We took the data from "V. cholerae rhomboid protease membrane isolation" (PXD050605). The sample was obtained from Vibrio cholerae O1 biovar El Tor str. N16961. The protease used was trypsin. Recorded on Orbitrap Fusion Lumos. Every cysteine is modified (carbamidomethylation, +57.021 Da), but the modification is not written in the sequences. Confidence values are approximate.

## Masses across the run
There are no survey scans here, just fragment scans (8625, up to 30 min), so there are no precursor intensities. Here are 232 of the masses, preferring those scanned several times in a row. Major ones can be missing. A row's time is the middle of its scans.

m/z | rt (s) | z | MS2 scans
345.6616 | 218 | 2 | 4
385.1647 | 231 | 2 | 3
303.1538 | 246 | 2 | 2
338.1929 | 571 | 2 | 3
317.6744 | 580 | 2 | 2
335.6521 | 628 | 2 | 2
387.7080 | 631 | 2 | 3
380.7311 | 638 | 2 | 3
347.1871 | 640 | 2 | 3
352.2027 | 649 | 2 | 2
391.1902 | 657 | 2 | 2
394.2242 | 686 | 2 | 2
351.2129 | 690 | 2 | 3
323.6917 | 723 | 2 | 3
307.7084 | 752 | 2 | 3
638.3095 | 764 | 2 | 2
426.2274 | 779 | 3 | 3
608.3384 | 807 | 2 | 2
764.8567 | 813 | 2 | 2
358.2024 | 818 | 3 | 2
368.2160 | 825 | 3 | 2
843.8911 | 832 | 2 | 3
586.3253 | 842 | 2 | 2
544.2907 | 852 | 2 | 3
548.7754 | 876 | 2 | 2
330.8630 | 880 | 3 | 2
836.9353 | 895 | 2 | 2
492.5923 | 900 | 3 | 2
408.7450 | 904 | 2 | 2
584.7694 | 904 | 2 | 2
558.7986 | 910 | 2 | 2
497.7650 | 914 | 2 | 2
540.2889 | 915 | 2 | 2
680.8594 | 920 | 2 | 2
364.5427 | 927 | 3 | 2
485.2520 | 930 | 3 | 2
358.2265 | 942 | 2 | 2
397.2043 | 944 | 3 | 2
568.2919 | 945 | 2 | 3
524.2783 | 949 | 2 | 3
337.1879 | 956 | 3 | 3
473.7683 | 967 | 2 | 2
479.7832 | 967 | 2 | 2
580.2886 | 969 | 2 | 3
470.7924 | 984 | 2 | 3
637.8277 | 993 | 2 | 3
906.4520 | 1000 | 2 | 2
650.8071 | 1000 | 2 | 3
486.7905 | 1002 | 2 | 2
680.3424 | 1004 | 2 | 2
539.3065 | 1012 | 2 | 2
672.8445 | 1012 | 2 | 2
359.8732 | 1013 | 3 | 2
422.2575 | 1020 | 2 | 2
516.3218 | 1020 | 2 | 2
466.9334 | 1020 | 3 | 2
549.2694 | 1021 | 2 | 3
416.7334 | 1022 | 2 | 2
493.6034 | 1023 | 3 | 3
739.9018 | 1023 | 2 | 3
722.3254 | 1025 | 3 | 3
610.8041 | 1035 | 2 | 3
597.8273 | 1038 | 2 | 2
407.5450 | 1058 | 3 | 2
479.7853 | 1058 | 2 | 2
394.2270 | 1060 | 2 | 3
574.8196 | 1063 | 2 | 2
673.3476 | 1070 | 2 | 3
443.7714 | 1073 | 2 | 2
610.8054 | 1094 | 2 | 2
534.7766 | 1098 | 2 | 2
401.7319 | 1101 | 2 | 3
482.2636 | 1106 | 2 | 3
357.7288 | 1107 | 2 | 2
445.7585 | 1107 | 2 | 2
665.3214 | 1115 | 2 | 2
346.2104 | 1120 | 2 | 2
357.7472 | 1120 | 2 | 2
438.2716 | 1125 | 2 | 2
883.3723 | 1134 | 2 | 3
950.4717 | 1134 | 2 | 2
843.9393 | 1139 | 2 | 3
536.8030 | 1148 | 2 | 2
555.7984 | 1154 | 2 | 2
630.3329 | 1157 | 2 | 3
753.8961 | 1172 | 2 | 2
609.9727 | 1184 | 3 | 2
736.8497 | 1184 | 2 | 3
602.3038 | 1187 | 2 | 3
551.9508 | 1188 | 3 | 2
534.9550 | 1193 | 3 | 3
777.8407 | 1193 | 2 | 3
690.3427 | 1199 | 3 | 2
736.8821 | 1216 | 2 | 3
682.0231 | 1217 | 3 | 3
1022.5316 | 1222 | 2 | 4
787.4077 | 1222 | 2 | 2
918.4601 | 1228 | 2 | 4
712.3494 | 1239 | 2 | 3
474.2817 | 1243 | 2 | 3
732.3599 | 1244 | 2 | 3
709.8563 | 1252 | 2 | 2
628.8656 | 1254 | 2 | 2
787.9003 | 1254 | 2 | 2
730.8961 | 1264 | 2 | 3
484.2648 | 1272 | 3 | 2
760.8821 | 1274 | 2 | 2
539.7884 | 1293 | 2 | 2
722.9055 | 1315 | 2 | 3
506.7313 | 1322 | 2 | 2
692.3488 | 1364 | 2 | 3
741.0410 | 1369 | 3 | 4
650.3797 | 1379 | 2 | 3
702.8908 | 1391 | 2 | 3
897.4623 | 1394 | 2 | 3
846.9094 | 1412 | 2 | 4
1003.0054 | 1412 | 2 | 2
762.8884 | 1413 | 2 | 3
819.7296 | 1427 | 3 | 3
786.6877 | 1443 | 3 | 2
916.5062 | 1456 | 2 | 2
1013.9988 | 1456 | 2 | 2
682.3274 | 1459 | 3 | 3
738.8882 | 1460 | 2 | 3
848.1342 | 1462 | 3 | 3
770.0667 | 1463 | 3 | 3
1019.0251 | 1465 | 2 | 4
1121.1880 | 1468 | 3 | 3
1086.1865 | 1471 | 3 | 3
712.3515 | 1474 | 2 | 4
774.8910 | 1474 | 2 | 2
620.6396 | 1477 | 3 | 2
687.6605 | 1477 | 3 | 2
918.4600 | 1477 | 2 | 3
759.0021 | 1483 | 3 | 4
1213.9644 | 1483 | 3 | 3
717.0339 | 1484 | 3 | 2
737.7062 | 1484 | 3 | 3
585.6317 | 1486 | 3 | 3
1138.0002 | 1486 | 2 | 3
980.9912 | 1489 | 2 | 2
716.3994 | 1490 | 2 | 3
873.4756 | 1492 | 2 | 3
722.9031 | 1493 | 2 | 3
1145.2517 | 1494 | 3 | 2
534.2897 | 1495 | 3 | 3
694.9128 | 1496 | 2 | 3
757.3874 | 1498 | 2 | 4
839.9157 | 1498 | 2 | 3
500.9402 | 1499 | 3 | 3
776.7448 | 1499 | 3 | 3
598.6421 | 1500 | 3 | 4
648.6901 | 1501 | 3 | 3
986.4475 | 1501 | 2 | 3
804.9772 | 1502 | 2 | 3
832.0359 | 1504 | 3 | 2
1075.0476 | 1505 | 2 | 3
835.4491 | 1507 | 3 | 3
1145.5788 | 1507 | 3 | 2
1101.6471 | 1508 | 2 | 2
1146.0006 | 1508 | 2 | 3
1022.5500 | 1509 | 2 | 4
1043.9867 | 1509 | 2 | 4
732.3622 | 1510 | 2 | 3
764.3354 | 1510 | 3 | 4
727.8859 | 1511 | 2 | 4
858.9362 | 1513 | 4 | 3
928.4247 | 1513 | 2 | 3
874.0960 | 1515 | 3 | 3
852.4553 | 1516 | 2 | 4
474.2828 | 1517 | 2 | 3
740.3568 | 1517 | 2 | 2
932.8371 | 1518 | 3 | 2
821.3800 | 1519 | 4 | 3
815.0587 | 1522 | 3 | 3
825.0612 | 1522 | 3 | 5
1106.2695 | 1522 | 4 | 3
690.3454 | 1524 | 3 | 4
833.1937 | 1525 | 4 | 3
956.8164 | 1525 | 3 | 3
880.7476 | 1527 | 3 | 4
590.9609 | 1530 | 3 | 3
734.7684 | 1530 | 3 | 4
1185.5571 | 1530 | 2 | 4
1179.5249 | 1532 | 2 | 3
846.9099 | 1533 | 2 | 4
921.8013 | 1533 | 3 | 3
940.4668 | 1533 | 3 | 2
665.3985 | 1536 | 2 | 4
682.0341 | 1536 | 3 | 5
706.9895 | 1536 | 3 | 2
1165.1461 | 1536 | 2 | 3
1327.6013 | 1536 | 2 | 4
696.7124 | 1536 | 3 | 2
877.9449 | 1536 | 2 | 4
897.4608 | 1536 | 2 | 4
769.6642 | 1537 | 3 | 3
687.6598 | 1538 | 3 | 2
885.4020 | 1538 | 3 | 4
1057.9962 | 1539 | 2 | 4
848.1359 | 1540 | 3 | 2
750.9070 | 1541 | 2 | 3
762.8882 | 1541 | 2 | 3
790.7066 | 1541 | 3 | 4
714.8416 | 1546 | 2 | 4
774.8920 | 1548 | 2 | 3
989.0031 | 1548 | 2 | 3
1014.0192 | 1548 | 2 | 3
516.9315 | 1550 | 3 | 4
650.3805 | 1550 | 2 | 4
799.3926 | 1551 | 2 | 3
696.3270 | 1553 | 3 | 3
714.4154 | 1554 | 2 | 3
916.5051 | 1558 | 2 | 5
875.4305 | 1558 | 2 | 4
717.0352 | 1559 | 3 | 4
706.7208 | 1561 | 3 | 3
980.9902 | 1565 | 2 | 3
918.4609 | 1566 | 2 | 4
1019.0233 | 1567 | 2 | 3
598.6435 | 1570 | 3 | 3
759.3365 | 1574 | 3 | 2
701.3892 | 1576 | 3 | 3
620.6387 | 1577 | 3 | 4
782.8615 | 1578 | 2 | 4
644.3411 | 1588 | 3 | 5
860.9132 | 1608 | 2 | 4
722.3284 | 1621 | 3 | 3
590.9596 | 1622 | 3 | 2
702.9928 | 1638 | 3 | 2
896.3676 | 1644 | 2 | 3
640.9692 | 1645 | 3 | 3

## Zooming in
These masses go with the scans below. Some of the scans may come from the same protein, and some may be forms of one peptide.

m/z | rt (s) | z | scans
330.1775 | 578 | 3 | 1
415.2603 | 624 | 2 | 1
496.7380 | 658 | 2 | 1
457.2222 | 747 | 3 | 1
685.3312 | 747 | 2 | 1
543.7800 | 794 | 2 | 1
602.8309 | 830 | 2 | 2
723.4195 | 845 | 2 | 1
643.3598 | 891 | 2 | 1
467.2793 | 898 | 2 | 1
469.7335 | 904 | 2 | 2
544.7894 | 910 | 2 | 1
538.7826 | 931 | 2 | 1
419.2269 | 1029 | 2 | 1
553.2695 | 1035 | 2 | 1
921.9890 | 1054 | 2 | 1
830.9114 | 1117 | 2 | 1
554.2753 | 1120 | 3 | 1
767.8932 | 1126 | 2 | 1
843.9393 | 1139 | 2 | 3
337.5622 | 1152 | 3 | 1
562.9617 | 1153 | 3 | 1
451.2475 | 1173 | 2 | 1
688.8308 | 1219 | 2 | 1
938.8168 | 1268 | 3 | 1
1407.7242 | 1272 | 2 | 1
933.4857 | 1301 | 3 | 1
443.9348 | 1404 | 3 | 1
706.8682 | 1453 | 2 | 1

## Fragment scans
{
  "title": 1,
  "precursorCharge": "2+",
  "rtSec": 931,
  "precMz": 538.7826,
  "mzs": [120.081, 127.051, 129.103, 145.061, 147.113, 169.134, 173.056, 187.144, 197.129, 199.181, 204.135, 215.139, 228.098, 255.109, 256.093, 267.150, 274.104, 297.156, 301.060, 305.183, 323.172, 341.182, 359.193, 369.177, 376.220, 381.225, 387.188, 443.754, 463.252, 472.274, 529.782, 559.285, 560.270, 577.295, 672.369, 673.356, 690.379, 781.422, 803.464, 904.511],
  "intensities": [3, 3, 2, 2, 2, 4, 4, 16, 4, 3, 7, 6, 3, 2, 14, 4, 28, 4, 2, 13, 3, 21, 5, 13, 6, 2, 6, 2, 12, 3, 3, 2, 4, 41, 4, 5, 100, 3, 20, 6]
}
Candidates:
1. GDTILNSATGK | 0.99
Protein: Elongation factor G 2 (fusA2, Q9KPM5)
What each peak is: 690.38 y7; 577.30 y6; 274.10 b3; 803.46 y8; 187.14 int. TI-CO; 256.09 b3-H2O; 305.18 y3; 369.18 b4-H2O; 463.25 y5; 204.14 y2; 387.19 b4; 904.51 y9; 215.14 int. TI; 376.22 y4; 673.36 y7-NH3; 359.19 y4-NH3; 672.37 y7-H2O; 197.13 int. TI-H2O; 173.06 b2; 560.27 y6-NH3; 529.78 prec-H2O^2; 147.11 y1; 129.10 y1-H2O; 443.75 y9-H2O^2; 145.06 a2; 559.29 y6-H2O

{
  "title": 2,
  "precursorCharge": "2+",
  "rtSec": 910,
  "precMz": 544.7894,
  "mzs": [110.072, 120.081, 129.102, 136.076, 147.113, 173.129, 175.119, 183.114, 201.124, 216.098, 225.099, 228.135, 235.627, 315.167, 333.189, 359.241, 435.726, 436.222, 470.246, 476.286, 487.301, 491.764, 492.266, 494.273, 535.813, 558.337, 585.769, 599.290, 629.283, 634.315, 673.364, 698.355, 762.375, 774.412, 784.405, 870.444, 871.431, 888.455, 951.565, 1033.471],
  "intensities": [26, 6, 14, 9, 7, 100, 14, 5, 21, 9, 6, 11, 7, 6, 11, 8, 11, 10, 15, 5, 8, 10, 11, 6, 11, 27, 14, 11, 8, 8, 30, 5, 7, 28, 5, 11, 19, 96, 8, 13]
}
Candidates:
1. GGVIQSVDASR | 0.90
Protein: DNA-directed RNA polymerase subunit beta (rpoB, Q9KV30)
What each peak is: 175.12 y1; 333.19 y3; 634.32 y6; 762.38 y7

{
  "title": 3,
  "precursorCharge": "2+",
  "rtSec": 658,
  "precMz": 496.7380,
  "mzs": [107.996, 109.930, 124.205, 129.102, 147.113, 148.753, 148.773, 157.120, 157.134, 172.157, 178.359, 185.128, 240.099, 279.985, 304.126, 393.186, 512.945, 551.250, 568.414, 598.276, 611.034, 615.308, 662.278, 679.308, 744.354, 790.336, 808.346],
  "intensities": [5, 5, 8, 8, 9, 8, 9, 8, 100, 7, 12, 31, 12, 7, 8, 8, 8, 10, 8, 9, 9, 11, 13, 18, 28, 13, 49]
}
Candidates:
1. ALEQEQM(+15.99)K | 0.99
Protein: Large ribosomal subunit protein bL19 (rplS, Q9KUF7)
What each peak is: 157.13 a2; 808.35 y6; 185.13 b2; 744.35 y6-CH4SO; 679.31 y5; 790.34 y6-H2O; 662.28 y5-NH3; 615.31 y5-CH4SO; 551.25 y4; 147.11 y1; 129.10 y1-H2O

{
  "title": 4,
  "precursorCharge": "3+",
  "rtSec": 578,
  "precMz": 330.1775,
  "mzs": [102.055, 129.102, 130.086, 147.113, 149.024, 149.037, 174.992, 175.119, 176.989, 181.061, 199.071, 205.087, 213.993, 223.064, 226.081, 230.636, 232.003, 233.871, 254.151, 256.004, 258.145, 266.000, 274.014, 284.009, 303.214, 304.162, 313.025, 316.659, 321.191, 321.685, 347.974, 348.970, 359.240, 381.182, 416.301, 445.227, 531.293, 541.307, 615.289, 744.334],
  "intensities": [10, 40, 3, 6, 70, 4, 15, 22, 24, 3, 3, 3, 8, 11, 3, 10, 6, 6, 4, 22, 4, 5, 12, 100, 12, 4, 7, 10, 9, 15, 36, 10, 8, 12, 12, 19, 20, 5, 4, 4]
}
Candidates:
1. VKEGDRER | 0.90
Protein: Large ribosomal subunit protein bL19 (rplS, Q9KUF7)
What each peak is: 175.12 y1; 445.23 y7^2; 381.18 y6^2; 316.66 y5^2; 230.64 y3^2; 102.06 Imm-E; 615.29 y5-NH3; 304.16 y2; 744.33 y6-NH3

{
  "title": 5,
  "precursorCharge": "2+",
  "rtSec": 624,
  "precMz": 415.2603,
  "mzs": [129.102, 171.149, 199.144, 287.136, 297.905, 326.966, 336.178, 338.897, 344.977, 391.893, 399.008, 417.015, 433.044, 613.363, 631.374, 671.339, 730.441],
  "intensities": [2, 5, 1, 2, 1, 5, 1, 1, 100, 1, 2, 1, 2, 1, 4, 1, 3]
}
Candidates:
1. VVEQVKK | 0.90
Protein: Elongation factor G 2 (fusA2, Q9KPM5)
What each peak is: 171.15 a2; 631.37 y5; 730.44 y6; 129.10 y1-H2O; 199.14 b2; 613.36 y5-H2O

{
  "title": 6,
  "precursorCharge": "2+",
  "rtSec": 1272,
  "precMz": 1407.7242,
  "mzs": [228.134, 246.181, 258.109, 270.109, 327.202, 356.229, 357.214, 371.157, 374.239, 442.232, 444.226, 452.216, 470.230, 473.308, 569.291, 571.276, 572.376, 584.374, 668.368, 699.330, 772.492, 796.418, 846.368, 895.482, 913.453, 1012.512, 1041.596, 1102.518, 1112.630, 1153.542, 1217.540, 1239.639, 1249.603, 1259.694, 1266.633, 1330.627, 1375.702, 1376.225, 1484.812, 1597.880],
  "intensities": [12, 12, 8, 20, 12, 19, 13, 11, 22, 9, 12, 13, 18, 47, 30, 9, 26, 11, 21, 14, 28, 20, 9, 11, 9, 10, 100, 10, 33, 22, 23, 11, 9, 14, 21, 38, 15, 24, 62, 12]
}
Candidates:
1. ALEQEQM(+15.99)KQDLPQFAPGDTVVVQVK | 0.99
Protein: Large ribosomal subunit protein bL19 (rplS, Q9KUF7)
What each peak is: 1041.60 y10; 1484.81 y14; 473.31 y4; 1330.63 b11; 1112.63 y11; 569.29 int. PGDTVV; 772.49 y7; 572.38 y5; 1217.54 b10; 374.24 y3; 1153.54 b10-CH4SO; 1266.63 b11-CH4SO; 270.11 int. PGD; 356.23 y3-H2O; 1259.69 y12; 699.33 b6; 357.21 y3-NH3; 228.13 int. VQ; 1597.88 y15; 327.20 int. VVQ; 444.23 int. PQFA; 246.18 y2; 371.16 int. PGDT; 1102.52 b9; 846.37 b7; 571.28 b5; 442.23 b4; 258.11 int. EQ

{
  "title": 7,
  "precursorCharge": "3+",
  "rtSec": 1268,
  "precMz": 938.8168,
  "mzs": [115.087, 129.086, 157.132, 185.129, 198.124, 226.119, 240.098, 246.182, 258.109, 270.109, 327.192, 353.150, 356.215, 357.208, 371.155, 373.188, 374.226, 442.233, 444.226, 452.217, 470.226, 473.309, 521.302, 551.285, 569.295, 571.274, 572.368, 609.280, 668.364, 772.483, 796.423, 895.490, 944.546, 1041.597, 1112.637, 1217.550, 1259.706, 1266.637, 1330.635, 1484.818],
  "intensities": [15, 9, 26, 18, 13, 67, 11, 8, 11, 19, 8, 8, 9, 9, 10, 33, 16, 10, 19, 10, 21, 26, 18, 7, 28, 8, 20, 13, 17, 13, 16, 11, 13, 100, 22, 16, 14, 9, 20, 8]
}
The same neutral mass as scan 6, in a different charge state and at about the same time. Shared peaks include that scan's b10, b11, y2, y4, y10, y11, y12 and y14.
Candidates:
1. ALEQEQM(+15.99)KQDLPQFAPGDTVVVQVK | 0.99
Protein: Large ribosomal subunit protein bL19 (rplS, Q9KUF7)
What each peak is: 1041.60 y10; 226.12 int. PQ; 373.19 int. PQF; 569.30 int. PGDTVV; 473.31 y4; 157.13 a2; 1112.64 y11; 470.23 int. PGDTV; 1330.64 b11; 444.23 int. PQFA; 270.11 int. PGD; 185.13 b2; 521.30 y10^2; 1217.55 b10; 1259.71 y12; 609.28 b10^2; 944.55 y9; 198.12 int. PQ-CO; 258.11 int. EQ; 240.10 int. EQ-H2O; 442.23 b4; 371.16 int. PGDT; 1266.64 b11-CH4SO; 246.18 y2; 1484.82 y14; 571.27 b5

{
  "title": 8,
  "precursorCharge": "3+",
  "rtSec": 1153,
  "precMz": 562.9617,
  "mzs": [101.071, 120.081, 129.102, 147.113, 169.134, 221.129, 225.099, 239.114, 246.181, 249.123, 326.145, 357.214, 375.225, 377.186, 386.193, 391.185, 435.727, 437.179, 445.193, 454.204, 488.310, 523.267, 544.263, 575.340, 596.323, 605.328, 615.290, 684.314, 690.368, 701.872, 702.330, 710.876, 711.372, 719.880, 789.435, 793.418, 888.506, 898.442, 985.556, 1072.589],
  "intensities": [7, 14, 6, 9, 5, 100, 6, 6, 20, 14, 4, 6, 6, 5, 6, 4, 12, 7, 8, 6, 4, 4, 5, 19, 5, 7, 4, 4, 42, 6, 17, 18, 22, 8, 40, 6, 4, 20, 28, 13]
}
Candidates:
1. TFQTHSPVVDSIEVK | 0.99
Protein: Large ribosomal subunit protein bL19 (rplS, Q9KUF7)
What each peak is: 221.13 a2; 690.37 y6; 789.44 y7; 985.56 y9; 711.37 y13-NH3^2; 898.44 b8; 246.18 y2; 575.34 y5; 710.88 y13-H2O^2; 249.12 b2; 120.08 Imm-F; 1072.59 y10; 147.11 y1; 445.19 int. DSIE; 719.88 y13^2; 605.33 y11^2; 101.07 Imm-Q; 239.11 int. TH; 454.20 int. QTHS; 357.21 y3-H2O; 129.10 y1-H2O; 225.10 int. HS; 375.23 y3; 793.42 y14^2; 377.19 b3; 596.32 y11-H2O^2; 888.51 y8; 488.31 y4; 684.31 b6-H2O; 326.15 int. THS; 391.19 b7-H2O^2; 615.29 b5

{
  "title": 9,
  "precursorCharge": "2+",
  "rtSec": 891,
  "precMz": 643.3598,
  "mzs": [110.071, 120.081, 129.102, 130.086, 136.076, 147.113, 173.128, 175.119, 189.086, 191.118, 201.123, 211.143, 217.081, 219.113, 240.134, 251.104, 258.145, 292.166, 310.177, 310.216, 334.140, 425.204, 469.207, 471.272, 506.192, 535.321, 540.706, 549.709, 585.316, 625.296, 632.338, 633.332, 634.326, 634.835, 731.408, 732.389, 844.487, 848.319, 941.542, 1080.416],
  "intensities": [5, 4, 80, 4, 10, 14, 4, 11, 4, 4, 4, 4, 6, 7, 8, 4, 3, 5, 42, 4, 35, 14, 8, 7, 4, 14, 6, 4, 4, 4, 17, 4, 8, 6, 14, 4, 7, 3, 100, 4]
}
Candidates:
1. SEKPLVGTGIER | 0.99
Protein: DNA-directed RNA polymerase subunit beta (rpoB, Q9KV30)
What each peak is: 941.54 y9; 632.34 y6; 425.20 b4-NH3; 535.32 y10^2; 731.41 y7; 175.12 y1; 240.13 int. EK-H2O; 844.49 y8; 471.27 y9^2; 634.84 prec-NH3^2; 217.08 b2; 189.09 a2; 211.14 int. PL; 258.15 int. EK

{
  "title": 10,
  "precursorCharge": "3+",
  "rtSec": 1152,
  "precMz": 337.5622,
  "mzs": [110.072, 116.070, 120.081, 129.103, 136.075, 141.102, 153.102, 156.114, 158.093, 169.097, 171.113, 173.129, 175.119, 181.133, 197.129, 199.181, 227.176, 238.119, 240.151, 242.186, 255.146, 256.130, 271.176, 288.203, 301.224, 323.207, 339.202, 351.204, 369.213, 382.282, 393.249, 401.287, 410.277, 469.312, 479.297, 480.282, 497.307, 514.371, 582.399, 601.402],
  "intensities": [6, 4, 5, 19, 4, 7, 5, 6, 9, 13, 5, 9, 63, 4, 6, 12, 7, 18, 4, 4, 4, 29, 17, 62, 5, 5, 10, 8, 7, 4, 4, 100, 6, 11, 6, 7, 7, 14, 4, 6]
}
Candidates:
1. KLPASIILR | 0.99
Protein: DNA-directed RNA polymerase subunit beta (rpoB, Q9KV30)
What each peak is: 401.29 y3; 175.12 y1; 288.20 y2; 256.13 int. PAS; 238.12 int. PAS-H2O; 271.18 y2-NH3; 514.37 y4; 169.10 int. PA; 199.18 int. II-CO; 469.31 a5; 158.09 y1-NH3; 227.18 int. II; 497.31 b5; 369.21 int. LPAS; 480.28 b5-NH3; 141.10 int. PA-CO; 410.28 b4; 197.13 b4-NH3^2; 479.30 b5-H2O; 601.40 y5; 240.15 b5-H2O^2; 242.19 b2; 382.28 a4; 393.25 b4-NH3

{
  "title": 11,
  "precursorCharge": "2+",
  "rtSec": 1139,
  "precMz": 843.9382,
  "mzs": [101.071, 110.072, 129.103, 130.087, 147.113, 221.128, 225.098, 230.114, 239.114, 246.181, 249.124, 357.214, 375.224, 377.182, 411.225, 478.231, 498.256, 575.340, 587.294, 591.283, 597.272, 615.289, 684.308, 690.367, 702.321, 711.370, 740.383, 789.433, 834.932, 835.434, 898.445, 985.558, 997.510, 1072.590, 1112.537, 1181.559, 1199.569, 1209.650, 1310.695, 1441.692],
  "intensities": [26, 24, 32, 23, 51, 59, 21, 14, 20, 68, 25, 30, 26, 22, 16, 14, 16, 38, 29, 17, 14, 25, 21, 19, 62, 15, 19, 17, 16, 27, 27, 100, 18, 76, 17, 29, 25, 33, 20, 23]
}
The same neutral mass as scan 8, in a different charge state and at about the same time. The peaks in common include scan 8's y1, y2, y3, y5, y6, y7, y9 and y10.
Candidates:
1. TFQTHSPVVDSIEVK | 0.99
Protein: Large ribosomal subunit protein bL19 (rplS, Q9KUF7)
What each peak is: 985.56 y9; 1072.59 y10; 246.18 y2; 702.32 b6; 221.13 a2; 147.11 y1; 575.34 y5; 1209.65 y11; 129.10 y1-H2O; 357.21 y3-H2O; 1181.56 b11-H2O; 587.29 a5; 898.45 b8; 835.43 prec-H2O^2 M+1; 375.22 y3; 101.07 Imm-Q; 249.12 b2; 615.29 b5; 1199.57 b11; 110.07 Imm-H; 1441.69 b13; 130.09 y1-NH3; 377.18 b3; 684.31 b6-H2O; 225.10 int. HS; 239.11 int. TH; 1310.70 y12; 690.37 y6; 997.51 b9; 1112.54 b10; 591.28 b11-H2O^2; 789.43 y7; 834.93 prec-H2O^2; 411.23 int. PVVD; 498.26 int. PVVDS; 711.37 y13-NH3^2; 597.27 b5-H2O; 230.11 int. QT; 478.23 b4

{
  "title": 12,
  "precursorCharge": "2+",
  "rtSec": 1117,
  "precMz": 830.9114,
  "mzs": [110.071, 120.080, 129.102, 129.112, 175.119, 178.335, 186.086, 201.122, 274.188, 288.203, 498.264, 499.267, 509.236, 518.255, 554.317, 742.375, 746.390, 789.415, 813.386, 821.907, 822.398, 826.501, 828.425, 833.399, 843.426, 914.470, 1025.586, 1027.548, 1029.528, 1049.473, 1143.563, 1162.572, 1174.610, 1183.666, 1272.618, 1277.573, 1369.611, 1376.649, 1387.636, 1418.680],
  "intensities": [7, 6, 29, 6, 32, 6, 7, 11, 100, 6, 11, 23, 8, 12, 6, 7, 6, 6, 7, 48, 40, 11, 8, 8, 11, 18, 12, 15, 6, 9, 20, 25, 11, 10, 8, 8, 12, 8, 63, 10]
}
Candidates:
1. QRVDISELSDEDVR | 0.99
Protein: DNA-directed RNA polymerase subunit beta (rpoB, Q9KV30)
What each peak is: 274.19 y2; 1387.64 b12; 821.91 prec-H2O^2; 822.40 prec-NH3^2; 175.12 y1; 1162.57 y10; 499.27 b4; 1143.56 b10; 1369.61 b12-H2O; 518.26 y4; 201.12 int. IS; 1049.47 y9; 828.43 b7; 1272.62 b11; 1376.65 y12; 833.40 y7; 1277.57 y11; 129.11 Imm-R

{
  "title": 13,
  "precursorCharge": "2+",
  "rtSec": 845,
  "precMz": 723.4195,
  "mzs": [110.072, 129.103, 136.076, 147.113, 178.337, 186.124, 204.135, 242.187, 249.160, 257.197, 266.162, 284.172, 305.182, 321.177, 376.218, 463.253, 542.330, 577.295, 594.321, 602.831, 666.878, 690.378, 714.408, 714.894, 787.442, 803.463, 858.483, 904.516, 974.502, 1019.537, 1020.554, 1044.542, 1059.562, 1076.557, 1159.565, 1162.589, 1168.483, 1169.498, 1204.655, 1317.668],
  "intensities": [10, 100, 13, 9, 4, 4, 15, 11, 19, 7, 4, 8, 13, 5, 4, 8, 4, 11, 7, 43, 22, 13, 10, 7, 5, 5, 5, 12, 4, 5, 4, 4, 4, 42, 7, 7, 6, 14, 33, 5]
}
Compared with scan 1, this peptide measures about 369.27 Da heavier. The peaks in common include that scan's y2, y3, y4, y5, y6, y7, y8 and y9. Moved by the same mass: that scan's b2 to 542.33 (b5 here).
Candidates:
1. IKKGDTILNSATGK | 0.99
Protein: Elongation factor G 2 (fusA2, Q9KPM5)
What each peak is: 129.10 y1-H2O; 602.83 y12^2; 1076.56 y11; 1204.66 y12; 666.88 y13^2; 204.14 y2; 690.38 y7; 305.18 y3; 904.52 y9; 242.19 b2; 577.30 y6; 147.11 y1; 463.25 y5; 594.32 y12-NH3^2; 257.20 int. KK; 1019.54 y10; 803.46 y8; 186.12 y2-H2O; 542.33 b5; 376.22 y4

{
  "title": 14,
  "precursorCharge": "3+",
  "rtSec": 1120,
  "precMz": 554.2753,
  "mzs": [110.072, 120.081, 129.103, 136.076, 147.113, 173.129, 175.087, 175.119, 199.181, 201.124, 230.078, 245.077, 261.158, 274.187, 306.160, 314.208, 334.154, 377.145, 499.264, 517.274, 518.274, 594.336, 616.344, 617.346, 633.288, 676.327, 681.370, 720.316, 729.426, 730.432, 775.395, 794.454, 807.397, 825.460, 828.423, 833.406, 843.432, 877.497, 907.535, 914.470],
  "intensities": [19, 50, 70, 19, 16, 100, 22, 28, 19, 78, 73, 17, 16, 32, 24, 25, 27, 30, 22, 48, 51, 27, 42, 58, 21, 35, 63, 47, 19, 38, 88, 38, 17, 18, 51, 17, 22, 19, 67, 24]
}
Same neutral mass as scan 12, in a different charge state and at about the same time. The peaks in common include scan 12's b4, b7, y1, y2 and y7.
Candidates:
1. QRVDISELSDEDVR | 0.90
Protein: DNA-directed RNA polymerase subunit beta (rpoB, Q9KV30)
What each peak is: 681.37 b6-H2O; 828.42 b7; 720.32 y6; 274.19 y2; 175.12 y1; 594.34 b5-H2O; 499.26 b4; 633.29 y5; 833.41 y7
Probable co-eluting peptide: DNFLVTSPGR (2+), giving 230.08 b2; 377.15 b3; 517.27 y5; 616.34 y6; 729.43 y7

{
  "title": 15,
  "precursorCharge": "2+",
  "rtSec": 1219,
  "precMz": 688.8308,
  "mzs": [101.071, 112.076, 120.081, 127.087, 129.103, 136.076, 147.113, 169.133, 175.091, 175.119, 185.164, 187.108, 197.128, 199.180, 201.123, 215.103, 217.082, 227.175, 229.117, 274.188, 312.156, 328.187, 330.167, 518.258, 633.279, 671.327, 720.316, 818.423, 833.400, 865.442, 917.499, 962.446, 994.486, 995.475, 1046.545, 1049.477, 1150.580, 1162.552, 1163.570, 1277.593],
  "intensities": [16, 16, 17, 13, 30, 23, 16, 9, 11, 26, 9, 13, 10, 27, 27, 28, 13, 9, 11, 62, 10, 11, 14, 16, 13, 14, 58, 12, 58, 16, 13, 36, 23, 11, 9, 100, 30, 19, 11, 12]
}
Against scan 14, this peptide measures about 284.16 Da lighter. The peaks in common include that scan's y1, y2, y5, y6 and y7. Shifted by that mass: scan 14's b4 to 215.10 (b2 here).
Candidates:
1. VDISELSDEDVR | 0.99
Protein: DNA-directed RNA polymerase subunit beta (rpoB, Q9KV30)
What each peak is: 1049.48 y9; 274.19 y2; 720.32 y6; 833.40 y7; 962.45 y8; 215.10 b2; 201.12 int. IS; 175.12 y1; 1162.55 y10; 518.26 y4; 330.17 int. ISE; 187.11 a2; 217.08 int. SE; 633.28 y5; 1277.59 y11; 328.19 b3; 229.12 int. DI; 312.16 int. ISE-H2O

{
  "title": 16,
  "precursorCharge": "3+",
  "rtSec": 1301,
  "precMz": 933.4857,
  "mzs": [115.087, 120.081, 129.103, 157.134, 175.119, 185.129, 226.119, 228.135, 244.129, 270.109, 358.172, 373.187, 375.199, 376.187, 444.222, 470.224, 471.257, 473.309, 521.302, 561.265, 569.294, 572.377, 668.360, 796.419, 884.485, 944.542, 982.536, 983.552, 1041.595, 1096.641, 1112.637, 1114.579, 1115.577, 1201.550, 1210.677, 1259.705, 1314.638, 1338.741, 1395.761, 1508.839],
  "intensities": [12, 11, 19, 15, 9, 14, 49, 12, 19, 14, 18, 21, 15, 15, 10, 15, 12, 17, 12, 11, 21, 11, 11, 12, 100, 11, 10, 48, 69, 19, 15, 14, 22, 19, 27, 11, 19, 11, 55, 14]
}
Against scan 7, this peptide measures about 15.99 Da lighter. The peaks in common include scan 7's b2, y4, y9, y10, y10^2, y11 and y12. Moved by the same mass: scan 7's b10 to 1201.55, b11 to 1314.64.
Candidates:
1. ALEQEQMKQDLPQFAPGDTVVVQVK | 0.90
Protein: Large ribosomal subunit protein bL19 (rplS, Q9KUF7)
What each peak is: 1041.60 y10; 226.12 int. APG; 373.19 int. PQF; 569.29 int. PGDTVV; 1314.64 b11; 1201.55 b10; 129.10 y1-H2O; 473.31 y4; 157.13 a2; 1112.64 y11; 470.22 int. PGDTV; 270.11 int. PGD; 185.13 b2; 521.30 y10^2; 1259.71 y12; 572.38 y5; 944.54 y9; 120.08 Imm-F; 444.22 int. PQFA

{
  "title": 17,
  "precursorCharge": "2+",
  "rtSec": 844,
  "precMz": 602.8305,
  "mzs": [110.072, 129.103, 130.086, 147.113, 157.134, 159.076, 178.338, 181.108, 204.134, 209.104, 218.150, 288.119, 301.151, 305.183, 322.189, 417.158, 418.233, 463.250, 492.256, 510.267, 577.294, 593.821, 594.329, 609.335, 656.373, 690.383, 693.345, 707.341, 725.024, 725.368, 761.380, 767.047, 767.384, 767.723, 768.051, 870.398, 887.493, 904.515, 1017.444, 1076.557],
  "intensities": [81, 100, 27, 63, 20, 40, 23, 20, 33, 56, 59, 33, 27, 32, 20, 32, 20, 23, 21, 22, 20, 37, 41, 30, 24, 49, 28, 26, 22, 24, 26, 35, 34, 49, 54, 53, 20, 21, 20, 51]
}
Against scan 1, this peptide measures about 128.10 Da heavier. The peaks in common include that scan's y1, y2, y3, y5, y6, y7 and y9. Shifted by that mass: that scan's b2 to 301.15 (b3 here).
Candidates:
1. KGDTILNSATGK | 0.99
Protein: Elongation factor G 2 (fusA2, Q9KPM5)
What each peak is: 129.10 y1-H2O; 147.11 y1; 1076.56 y11; 690.38 y7; 593.82 prec-H2O^2; 204.13 y2; 305.18 y3; 130.09 y1-NH3; 301.15 b3; 463.25 y5; 510.27 y10^2; 492.26 b10-H2O^2; 904.52 y9; 577.29 y6; 887.49 y9-NH3

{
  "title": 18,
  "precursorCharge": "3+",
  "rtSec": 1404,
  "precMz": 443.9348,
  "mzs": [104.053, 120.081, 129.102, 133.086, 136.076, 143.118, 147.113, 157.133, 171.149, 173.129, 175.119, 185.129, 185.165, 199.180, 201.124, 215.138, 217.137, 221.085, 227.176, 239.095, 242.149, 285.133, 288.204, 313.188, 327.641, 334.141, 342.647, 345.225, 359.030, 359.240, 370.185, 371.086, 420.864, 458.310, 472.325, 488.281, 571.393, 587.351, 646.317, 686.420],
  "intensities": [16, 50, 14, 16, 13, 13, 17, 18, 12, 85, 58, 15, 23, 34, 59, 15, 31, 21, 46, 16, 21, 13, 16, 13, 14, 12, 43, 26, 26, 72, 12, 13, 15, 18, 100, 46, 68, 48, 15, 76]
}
Candidates:
1. LQAFEGIVIAIR | 0.99
Protein: Large ribosomal subunit protein bL19 (rplS, Q9KUF7)
What each peak is: 472.33 y4; 359.24 y3; 571.39 y5; 175.12 y1; 120.08 Imm-F; 242.15 b2; 288.20 y2; 646.32 b6; 313.19 b3; 334.14 int. FEG

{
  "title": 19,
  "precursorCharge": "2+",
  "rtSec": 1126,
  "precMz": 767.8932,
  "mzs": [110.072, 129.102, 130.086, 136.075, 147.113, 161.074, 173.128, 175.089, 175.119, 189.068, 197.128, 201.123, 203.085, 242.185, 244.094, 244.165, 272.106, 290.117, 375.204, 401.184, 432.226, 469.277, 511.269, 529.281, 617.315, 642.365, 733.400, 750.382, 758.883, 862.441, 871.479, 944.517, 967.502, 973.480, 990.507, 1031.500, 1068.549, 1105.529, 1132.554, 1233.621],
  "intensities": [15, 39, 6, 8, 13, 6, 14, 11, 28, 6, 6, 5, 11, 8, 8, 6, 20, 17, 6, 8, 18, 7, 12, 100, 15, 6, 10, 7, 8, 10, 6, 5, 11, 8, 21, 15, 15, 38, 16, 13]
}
Candidates:
1. GMIKDQEMGLTGVR | 0.99
Protein: Elongation factor G 2 (fusA2, Q9KPM5)
What each peak is: 1105.53 y10; 175.12 y1; 990.51 y9; 617.32 y11^2; 1233.62 y11; 733.40 y7; 862.44 y8; 758.88 prec-H2O^2; 973.48 y9-NH3; 189.07 b2; 161.07 a2
Probable co-eluting peptide: MASITGGM(+15.99)QLPPGMK (2+), giving 147.11 y1; 203.09 b2; 290.12 b3; 432.23 y4; 529.28 y5; 642.37 y6; 1031.50 y10

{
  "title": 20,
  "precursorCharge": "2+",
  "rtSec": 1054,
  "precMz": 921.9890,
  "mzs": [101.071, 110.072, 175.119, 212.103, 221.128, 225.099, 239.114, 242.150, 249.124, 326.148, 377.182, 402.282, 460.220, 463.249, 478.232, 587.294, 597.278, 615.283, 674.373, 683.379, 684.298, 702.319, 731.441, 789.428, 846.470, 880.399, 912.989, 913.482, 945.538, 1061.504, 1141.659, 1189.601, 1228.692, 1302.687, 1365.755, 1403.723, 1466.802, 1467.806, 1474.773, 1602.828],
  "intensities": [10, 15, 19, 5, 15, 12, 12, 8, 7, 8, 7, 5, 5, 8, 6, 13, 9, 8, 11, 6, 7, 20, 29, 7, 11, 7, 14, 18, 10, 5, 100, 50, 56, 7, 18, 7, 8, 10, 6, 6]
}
Against scan 8, the neutral mass is about 156.10 Da heavier. Recurring here: scan 8's b2, b3 and b5. Moved by the same mass: that scan's y2 to 402.28 (y3 here), y5 to 731.44 (y6 here), y6 to 846.47 (y7 here), y7 to 945.54 (y8 here), y9 to 1141.66 (y10 here).
Candidates:
1. TFQTHSPVVDSIEVKR | 0.99
Protein: Large ribosomal subunit protein bL19 (rplS, Q9KUF7)
What each peak is: 1141.66 y10; 1228.69 y11; 731.44 y6; 702.32 b6; 175.12 y1; 1365.76 y12; 913.48 prec-NH3^2; 110.07 Imm-H; 221.13 a2; 912.99 prec-H2O^2; 587.29 a5; 239.11 int. TH; 225.10 int. HS; 846.47 y7; 674.37 y12-H2O^2; 101.07 Imm-Q; 945.54 y8; 1467.81 y13 M+1; 597.28 b5-H2O; 615.28 b5; 1466.80 y13; 326.15 int. THS; 377.18 b3; 249.12 b2; 478.23 b4; 683.38 y12^2; 460.22 b4-H2O; 402.28 y3
Probable co-eluting peptide: LQQATLPIVSNTDCRK (2+), giving 242.15 b2; 880.40 y7; 1189.60 y10; 1302.69 y11; 1474.77 y13; 1602.83 y14

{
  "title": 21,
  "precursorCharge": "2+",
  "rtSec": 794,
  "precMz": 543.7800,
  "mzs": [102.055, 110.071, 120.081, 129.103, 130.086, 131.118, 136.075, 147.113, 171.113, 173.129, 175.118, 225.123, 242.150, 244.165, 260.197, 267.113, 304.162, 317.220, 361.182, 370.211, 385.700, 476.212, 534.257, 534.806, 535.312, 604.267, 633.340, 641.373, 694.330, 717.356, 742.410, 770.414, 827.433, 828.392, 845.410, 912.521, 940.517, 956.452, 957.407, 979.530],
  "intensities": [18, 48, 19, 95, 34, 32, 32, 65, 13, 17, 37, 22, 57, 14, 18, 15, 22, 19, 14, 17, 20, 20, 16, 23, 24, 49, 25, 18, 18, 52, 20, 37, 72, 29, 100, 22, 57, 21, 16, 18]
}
Candidates:
1. LQQLQDEGR | 0.99
Protein: YCII-related domain-containing protein (VC_1702, Q9KRE0)
What each peak is: 845.41 y7; 242.15 b2; 717.36 y6; 604.27 y5; 175.12 y1; 828.39 y7-NH3; 225.12 b2-NH3; 956.45 y8-NH3; 476.21 y4; 102.06 Imm-E; 370.21 b3; 361.18 y3

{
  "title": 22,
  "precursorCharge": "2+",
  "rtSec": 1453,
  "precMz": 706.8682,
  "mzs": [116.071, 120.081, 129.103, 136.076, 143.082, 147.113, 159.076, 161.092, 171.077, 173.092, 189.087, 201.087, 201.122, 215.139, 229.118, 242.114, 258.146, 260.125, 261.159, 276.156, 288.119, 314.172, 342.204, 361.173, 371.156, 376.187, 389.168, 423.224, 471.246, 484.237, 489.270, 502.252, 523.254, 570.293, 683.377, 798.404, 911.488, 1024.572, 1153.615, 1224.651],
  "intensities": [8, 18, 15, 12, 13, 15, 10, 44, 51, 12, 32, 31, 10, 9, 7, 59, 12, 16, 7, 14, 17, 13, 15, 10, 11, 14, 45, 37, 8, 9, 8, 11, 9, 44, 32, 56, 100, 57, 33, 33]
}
Candidates:
1. TSAEILDIFFEK | 0.99
Protein: DNA-directed RNA polymerase subunit beta (rpoB, Q9KV30)
What each peak is: 911.49 y7; 242.11 b3-H2O; 1024.57 y8; 798.40 y6; 171.08 b2-H2O; 389.17 b4; 570.29 y4; 161.09 a2; 423.22 y3; 1224.65 y10; 1153.62 y9; 189.09 b2; 683.38 y5; 201.09 int. AE; 120.08 Imm-F; 288.12 int. SAE; 260.13 b3; 342.20 int. ILD; 147.11 y1; 129.10 y1-H2O; 376.19 int. DIF; 276.16 y2; 314.17 int. AEI; 258.15 y2-H2O; 173.09 int. AE-CO; 502.25 b5; 371.16 b4-H2O; 361.17 a4; 201.12 int. LD-CO; 159.08 int. SA; 523.25 int. DIFF; 484.24 b5-H2O; 489.27 int. LDIF; 471.25 int. EILD; 229.12 int. LD; 261.16 int. IF

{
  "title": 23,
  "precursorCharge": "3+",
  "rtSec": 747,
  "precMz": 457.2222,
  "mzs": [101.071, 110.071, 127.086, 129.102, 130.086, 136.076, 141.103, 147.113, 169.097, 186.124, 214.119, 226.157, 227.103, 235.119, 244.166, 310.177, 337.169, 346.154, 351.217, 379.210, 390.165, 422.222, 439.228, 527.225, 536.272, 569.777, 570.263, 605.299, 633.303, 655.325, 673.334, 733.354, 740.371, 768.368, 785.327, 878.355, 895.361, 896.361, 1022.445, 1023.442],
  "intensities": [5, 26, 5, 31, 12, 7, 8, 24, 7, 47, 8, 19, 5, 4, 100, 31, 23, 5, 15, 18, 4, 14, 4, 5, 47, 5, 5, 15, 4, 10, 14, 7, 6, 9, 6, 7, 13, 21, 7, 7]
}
Candidates:
1. NVQTGHTLCDPK | 0.90
Protein: Elongation factor G 2 (fusA2, Q9KPM5)
What each peak is: 244.17 y2; 186.12 a2; 129.10 y1-H2O; 110.07 Imm-H; 147.11 y1; 226.16 y2-H2O; 130.09 y1-NH3; 214.12 b2; 733.35 y6; 569.78 y10-H2O^2; 570.26 y10-NH3^2; 101.07 Imm-Q

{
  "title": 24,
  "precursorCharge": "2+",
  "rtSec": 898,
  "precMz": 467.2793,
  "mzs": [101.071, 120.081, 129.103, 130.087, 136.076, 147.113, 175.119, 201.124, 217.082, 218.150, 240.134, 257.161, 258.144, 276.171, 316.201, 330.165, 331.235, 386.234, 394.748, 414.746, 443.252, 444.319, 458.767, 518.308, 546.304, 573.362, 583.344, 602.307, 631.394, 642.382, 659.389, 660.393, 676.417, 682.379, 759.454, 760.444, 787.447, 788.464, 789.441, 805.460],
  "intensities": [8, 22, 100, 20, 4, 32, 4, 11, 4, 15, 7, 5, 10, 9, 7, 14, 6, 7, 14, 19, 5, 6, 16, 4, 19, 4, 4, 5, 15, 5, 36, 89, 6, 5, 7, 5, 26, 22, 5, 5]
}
Candidates:
1. LREFLQK | 0.90
Protein: DNA-directed RNA polymerase subunit beta (rpoB, Q9KV30)
What each peak is: 129.10 y1-H2O; 659.39 b5; 147.11 y1; 787.45 b6; 120.08 Imm-F; 130.09 y1-NH3; 546.30 b4; 458.77 prec-NH3^2; 631.39 a5; 258.14 y2-NH3; 101.07 Imm-Q; 759.45 a6; 257.16 y2-H2O; 518.31 a4

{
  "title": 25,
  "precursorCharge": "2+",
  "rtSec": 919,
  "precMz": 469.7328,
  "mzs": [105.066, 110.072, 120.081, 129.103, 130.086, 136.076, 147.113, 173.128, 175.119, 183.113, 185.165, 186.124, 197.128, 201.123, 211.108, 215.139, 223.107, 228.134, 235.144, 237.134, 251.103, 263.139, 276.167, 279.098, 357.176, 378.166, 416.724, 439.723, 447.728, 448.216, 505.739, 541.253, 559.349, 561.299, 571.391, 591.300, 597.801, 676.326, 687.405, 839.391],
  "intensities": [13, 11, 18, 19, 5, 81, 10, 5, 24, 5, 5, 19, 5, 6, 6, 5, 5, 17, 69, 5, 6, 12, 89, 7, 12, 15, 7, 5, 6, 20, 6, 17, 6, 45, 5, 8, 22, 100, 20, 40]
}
Candidates:
1. VYDLGDTR | 0.99
Protein: DNA-directed RNA polymerase subunit beta (rpoB, Q9KV30)
What each peak is: 676.33 y6; 276.17 y2; 136.08 Imm-Y; 235.14 a2; 561.30 y5; 839.39 y7; 175.12 y1; 448.22 y4; 378.17 b3; 263.14 b2; 279.10 int. YD; 251.10 int. YD-CO

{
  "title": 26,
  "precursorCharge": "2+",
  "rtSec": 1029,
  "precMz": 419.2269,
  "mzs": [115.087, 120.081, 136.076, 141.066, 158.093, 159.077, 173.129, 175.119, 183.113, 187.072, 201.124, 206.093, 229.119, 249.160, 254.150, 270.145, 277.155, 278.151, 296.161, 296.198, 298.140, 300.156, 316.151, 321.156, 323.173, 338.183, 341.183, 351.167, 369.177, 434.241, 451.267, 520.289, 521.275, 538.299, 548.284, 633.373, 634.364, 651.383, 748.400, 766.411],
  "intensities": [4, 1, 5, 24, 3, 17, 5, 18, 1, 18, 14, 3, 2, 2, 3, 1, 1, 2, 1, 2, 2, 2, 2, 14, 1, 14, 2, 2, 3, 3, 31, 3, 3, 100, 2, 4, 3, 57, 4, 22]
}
Candidates:
1. ADLSLYR | 0.99
Protein: Elongation factor G 2 (fusA2, Q9KPM5)
What each peak is: 538.30 y4; 651.38 y5; 451.27 y3; 766.41 y6; 175.12 y1; 187.07 b2; 159.08 a2; 321.16 y2-NH3; 338.18 y2; 201.12 int. LS; 173.13 int. LS-CO; 136.08 Imm-Y; 633.37 y5-H2O; 748.40 y6-H2O; 521.28 y4-NH3; 520.29 y4-H2O; 434.24 y3-NH3; 158.09 y1-NH3; 369.18 b4-H2O; 300.16 b3; 249.16 int. LY-CO; 298.14 int. DLS-H2O; 229.12 int. DL; 316.15 int. DLS; 277.16 int. LY; 183.11 int. LS-H2O

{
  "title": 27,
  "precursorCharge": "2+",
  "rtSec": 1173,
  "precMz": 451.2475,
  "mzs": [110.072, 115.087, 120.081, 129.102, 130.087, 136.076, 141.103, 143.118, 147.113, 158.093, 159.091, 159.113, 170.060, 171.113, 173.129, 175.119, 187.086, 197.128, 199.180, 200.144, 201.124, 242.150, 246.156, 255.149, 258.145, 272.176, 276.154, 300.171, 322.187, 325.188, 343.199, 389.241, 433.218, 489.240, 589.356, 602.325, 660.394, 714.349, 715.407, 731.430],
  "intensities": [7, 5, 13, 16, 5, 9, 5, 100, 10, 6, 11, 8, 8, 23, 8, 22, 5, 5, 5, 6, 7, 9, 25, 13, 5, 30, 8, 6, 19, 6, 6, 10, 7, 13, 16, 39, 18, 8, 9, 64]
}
Candidates:
1. WILAGDAR | 0.99
Protein: Hydrolase (VC_2041, Q9KQF7)
What each peak is: 602.33 y6; 272.18 a2; 246.16 y2; 175.12 y1; 489.24 y5; 159.09 Imm-W; 242.15 int. LAG; 715.41 y7; 158.09 y1-NH3; 300.17 b2

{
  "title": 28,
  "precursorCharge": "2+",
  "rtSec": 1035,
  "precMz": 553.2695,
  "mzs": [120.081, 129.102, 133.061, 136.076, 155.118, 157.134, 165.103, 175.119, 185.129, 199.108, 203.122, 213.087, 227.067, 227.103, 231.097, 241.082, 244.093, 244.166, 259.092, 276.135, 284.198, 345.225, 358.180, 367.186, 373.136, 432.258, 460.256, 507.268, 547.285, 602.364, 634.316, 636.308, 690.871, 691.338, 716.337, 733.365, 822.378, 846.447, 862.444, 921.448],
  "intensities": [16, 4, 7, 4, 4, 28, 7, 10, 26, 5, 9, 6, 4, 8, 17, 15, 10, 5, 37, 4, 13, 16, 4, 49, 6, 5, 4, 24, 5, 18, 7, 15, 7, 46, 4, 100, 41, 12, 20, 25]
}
Candidates:
1. DQEMGLTGVR | 0.85
2. EELPEGFQR as its M+1 isotope | 0.10
More than one peptide fits the precursor and some of the fragments.
Protein: Elongation factor G 2 (fusA2, Q9KPM5)
What each peak is under the best match: 862.44 y8; 602.36 y6; 244.09 b2; 175.12 y1; 373.14 b3; 432.26 y4; 227.07 b2-NH3
Probable co-eluting peptide: AIVMGSSDGLR (2+), giving 185.13 b2; 284.20 b3; 345.23 y3; 460.26 y4; 547.29 y5; 634.32 y6; 691.34 y7; 822.38 y8; 921.45 y9

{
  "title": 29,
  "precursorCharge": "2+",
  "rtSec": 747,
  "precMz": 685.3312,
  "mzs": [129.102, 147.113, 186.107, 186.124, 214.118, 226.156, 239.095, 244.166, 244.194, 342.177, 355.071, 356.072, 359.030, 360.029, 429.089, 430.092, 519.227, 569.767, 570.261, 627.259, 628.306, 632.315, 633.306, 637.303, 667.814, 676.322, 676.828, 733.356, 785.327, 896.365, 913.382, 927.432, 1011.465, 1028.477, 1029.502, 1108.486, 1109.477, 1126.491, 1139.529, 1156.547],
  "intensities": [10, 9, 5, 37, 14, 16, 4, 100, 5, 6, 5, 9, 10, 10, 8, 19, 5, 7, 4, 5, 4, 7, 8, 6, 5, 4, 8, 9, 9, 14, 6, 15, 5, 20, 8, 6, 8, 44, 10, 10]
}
The same neutral mass as scan 23, in a different charge state and at about the same time. Recurring here: that scan's b2, y1, y2 and y6.
Candidates:
1. NVQTGHTLCDPK | 0.99
Protein: Elongation factor G 2 (fusA2, Q9KPM5)
What each peak is: 244.17 y2; 1126.49 b10; 186.12 a2; 1028.48 y9; 226.16 y2-H2O; 927.43 y8; 214.12 b2; 1139.53 y10-NH3; 1156.55 y10; 129.10 y1-H2O; 147.11 y1; 733.36 y6; 676.83 prec-NH3^2; 1109.48 b10-NH3; 632.32 y5; 569.77 y10-H2O^2; 637.30 b6; 1108.49 b10-H2O; 342.18 b3; 519.23 y4; 1011.47 b9; 628.31 y11^2; 676.32 prec-H2O^2; 570.26 y10-NH3^2

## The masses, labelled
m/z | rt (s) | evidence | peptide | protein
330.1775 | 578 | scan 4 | VKEGDRER | rplS
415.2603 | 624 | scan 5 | VVEQVKK | fusA2
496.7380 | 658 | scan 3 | ALEQEQM(+15.99)K | rplS
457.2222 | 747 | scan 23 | NVQTGHTLCDPK | fusA2
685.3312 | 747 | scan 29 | NVQTGHTLCDPK | fusA2
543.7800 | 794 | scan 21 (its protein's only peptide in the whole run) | LQQLQDEGR | YCII-related domain-containing protein (Q9KRE0) (rests on one peptide)
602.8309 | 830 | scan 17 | KGDTILNSATGK | fusA2
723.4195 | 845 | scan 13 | IKKGDTILNSATGK | fusA2
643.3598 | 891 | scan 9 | SEKPLVGTGIER | rpoB
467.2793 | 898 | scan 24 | LREFLQK | rpoB
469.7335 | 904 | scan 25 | VYDLGDTR | rpoB
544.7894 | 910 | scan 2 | GGVIQSVDASR | rpoB
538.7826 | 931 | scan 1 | GDTILNSATGK | fusA2
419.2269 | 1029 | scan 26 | ADLSLYR | fusA2
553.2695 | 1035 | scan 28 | DQEMGLTGVR | fusA2
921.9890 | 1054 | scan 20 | TFQTHSPVVDSIEVKR | rplS
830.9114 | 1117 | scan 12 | QRVDISELSDEDVR | rpoB
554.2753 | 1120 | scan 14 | QRVDISELSDEDVR | rpoB
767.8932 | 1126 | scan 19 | GMIKDQEMGLTGVR | fusA2
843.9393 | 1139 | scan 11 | TFQTHSPVVDSIEVK | rplS
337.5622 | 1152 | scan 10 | KLPASIILR | rpoB
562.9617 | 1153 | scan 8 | TFQTHSPVVDSIEVK | rplS
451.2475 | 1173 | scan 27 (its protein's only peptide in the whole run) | WILAGDAR | Hydrolase (Q9KQF7) (rests on one peptide)
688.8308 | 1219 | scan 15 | VDISELSDEDVR | rpoB
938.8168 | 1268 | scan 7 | ALEQEQM(+15.99)KQDLPQFAPGDTVVVQVK | rplS
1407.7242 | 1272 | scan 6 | ALEQEQM(+15.99)KQDLPQFAPGDTVVVQVK | rplS
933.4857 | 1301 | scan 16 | ALEQEQMKQDLPQFAPGDTVVVQVK | rplS
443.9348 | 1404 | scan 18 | LQAFEGIVIAIR | rplS
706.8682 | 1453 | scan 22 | TSAEILDIFFEK | rpoB

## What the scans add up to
- Scans 1, 5, 13, 17, 19, 23, 26, 28 and 29: 8 peptides of Elongation factor G 2 (fusA2, Q9KPM5). These scans cover residues 2-8, 144-150, 333-346, 380-391 and 626-639 of its 695 residues.
- Scans 2, 9, 10, 12, 14, 15, 22, 24 and 25: 8 peptides of DNA-directed RNA polymerase subunit beta (rpoB, Q9KV30). These scans cover residues 203-211, 216-227, 695-706, 721-731 and 1141-1169 of its 1341 residues.
- Scans 3, 4, 6, 7, 8, 11, 16, 18 and 20: 6 peptides of Large ribosomal subunit protein bL19 (rplS, Q9KUF7). These scans cover residues 7-51 and 73-88 of its 117 residues.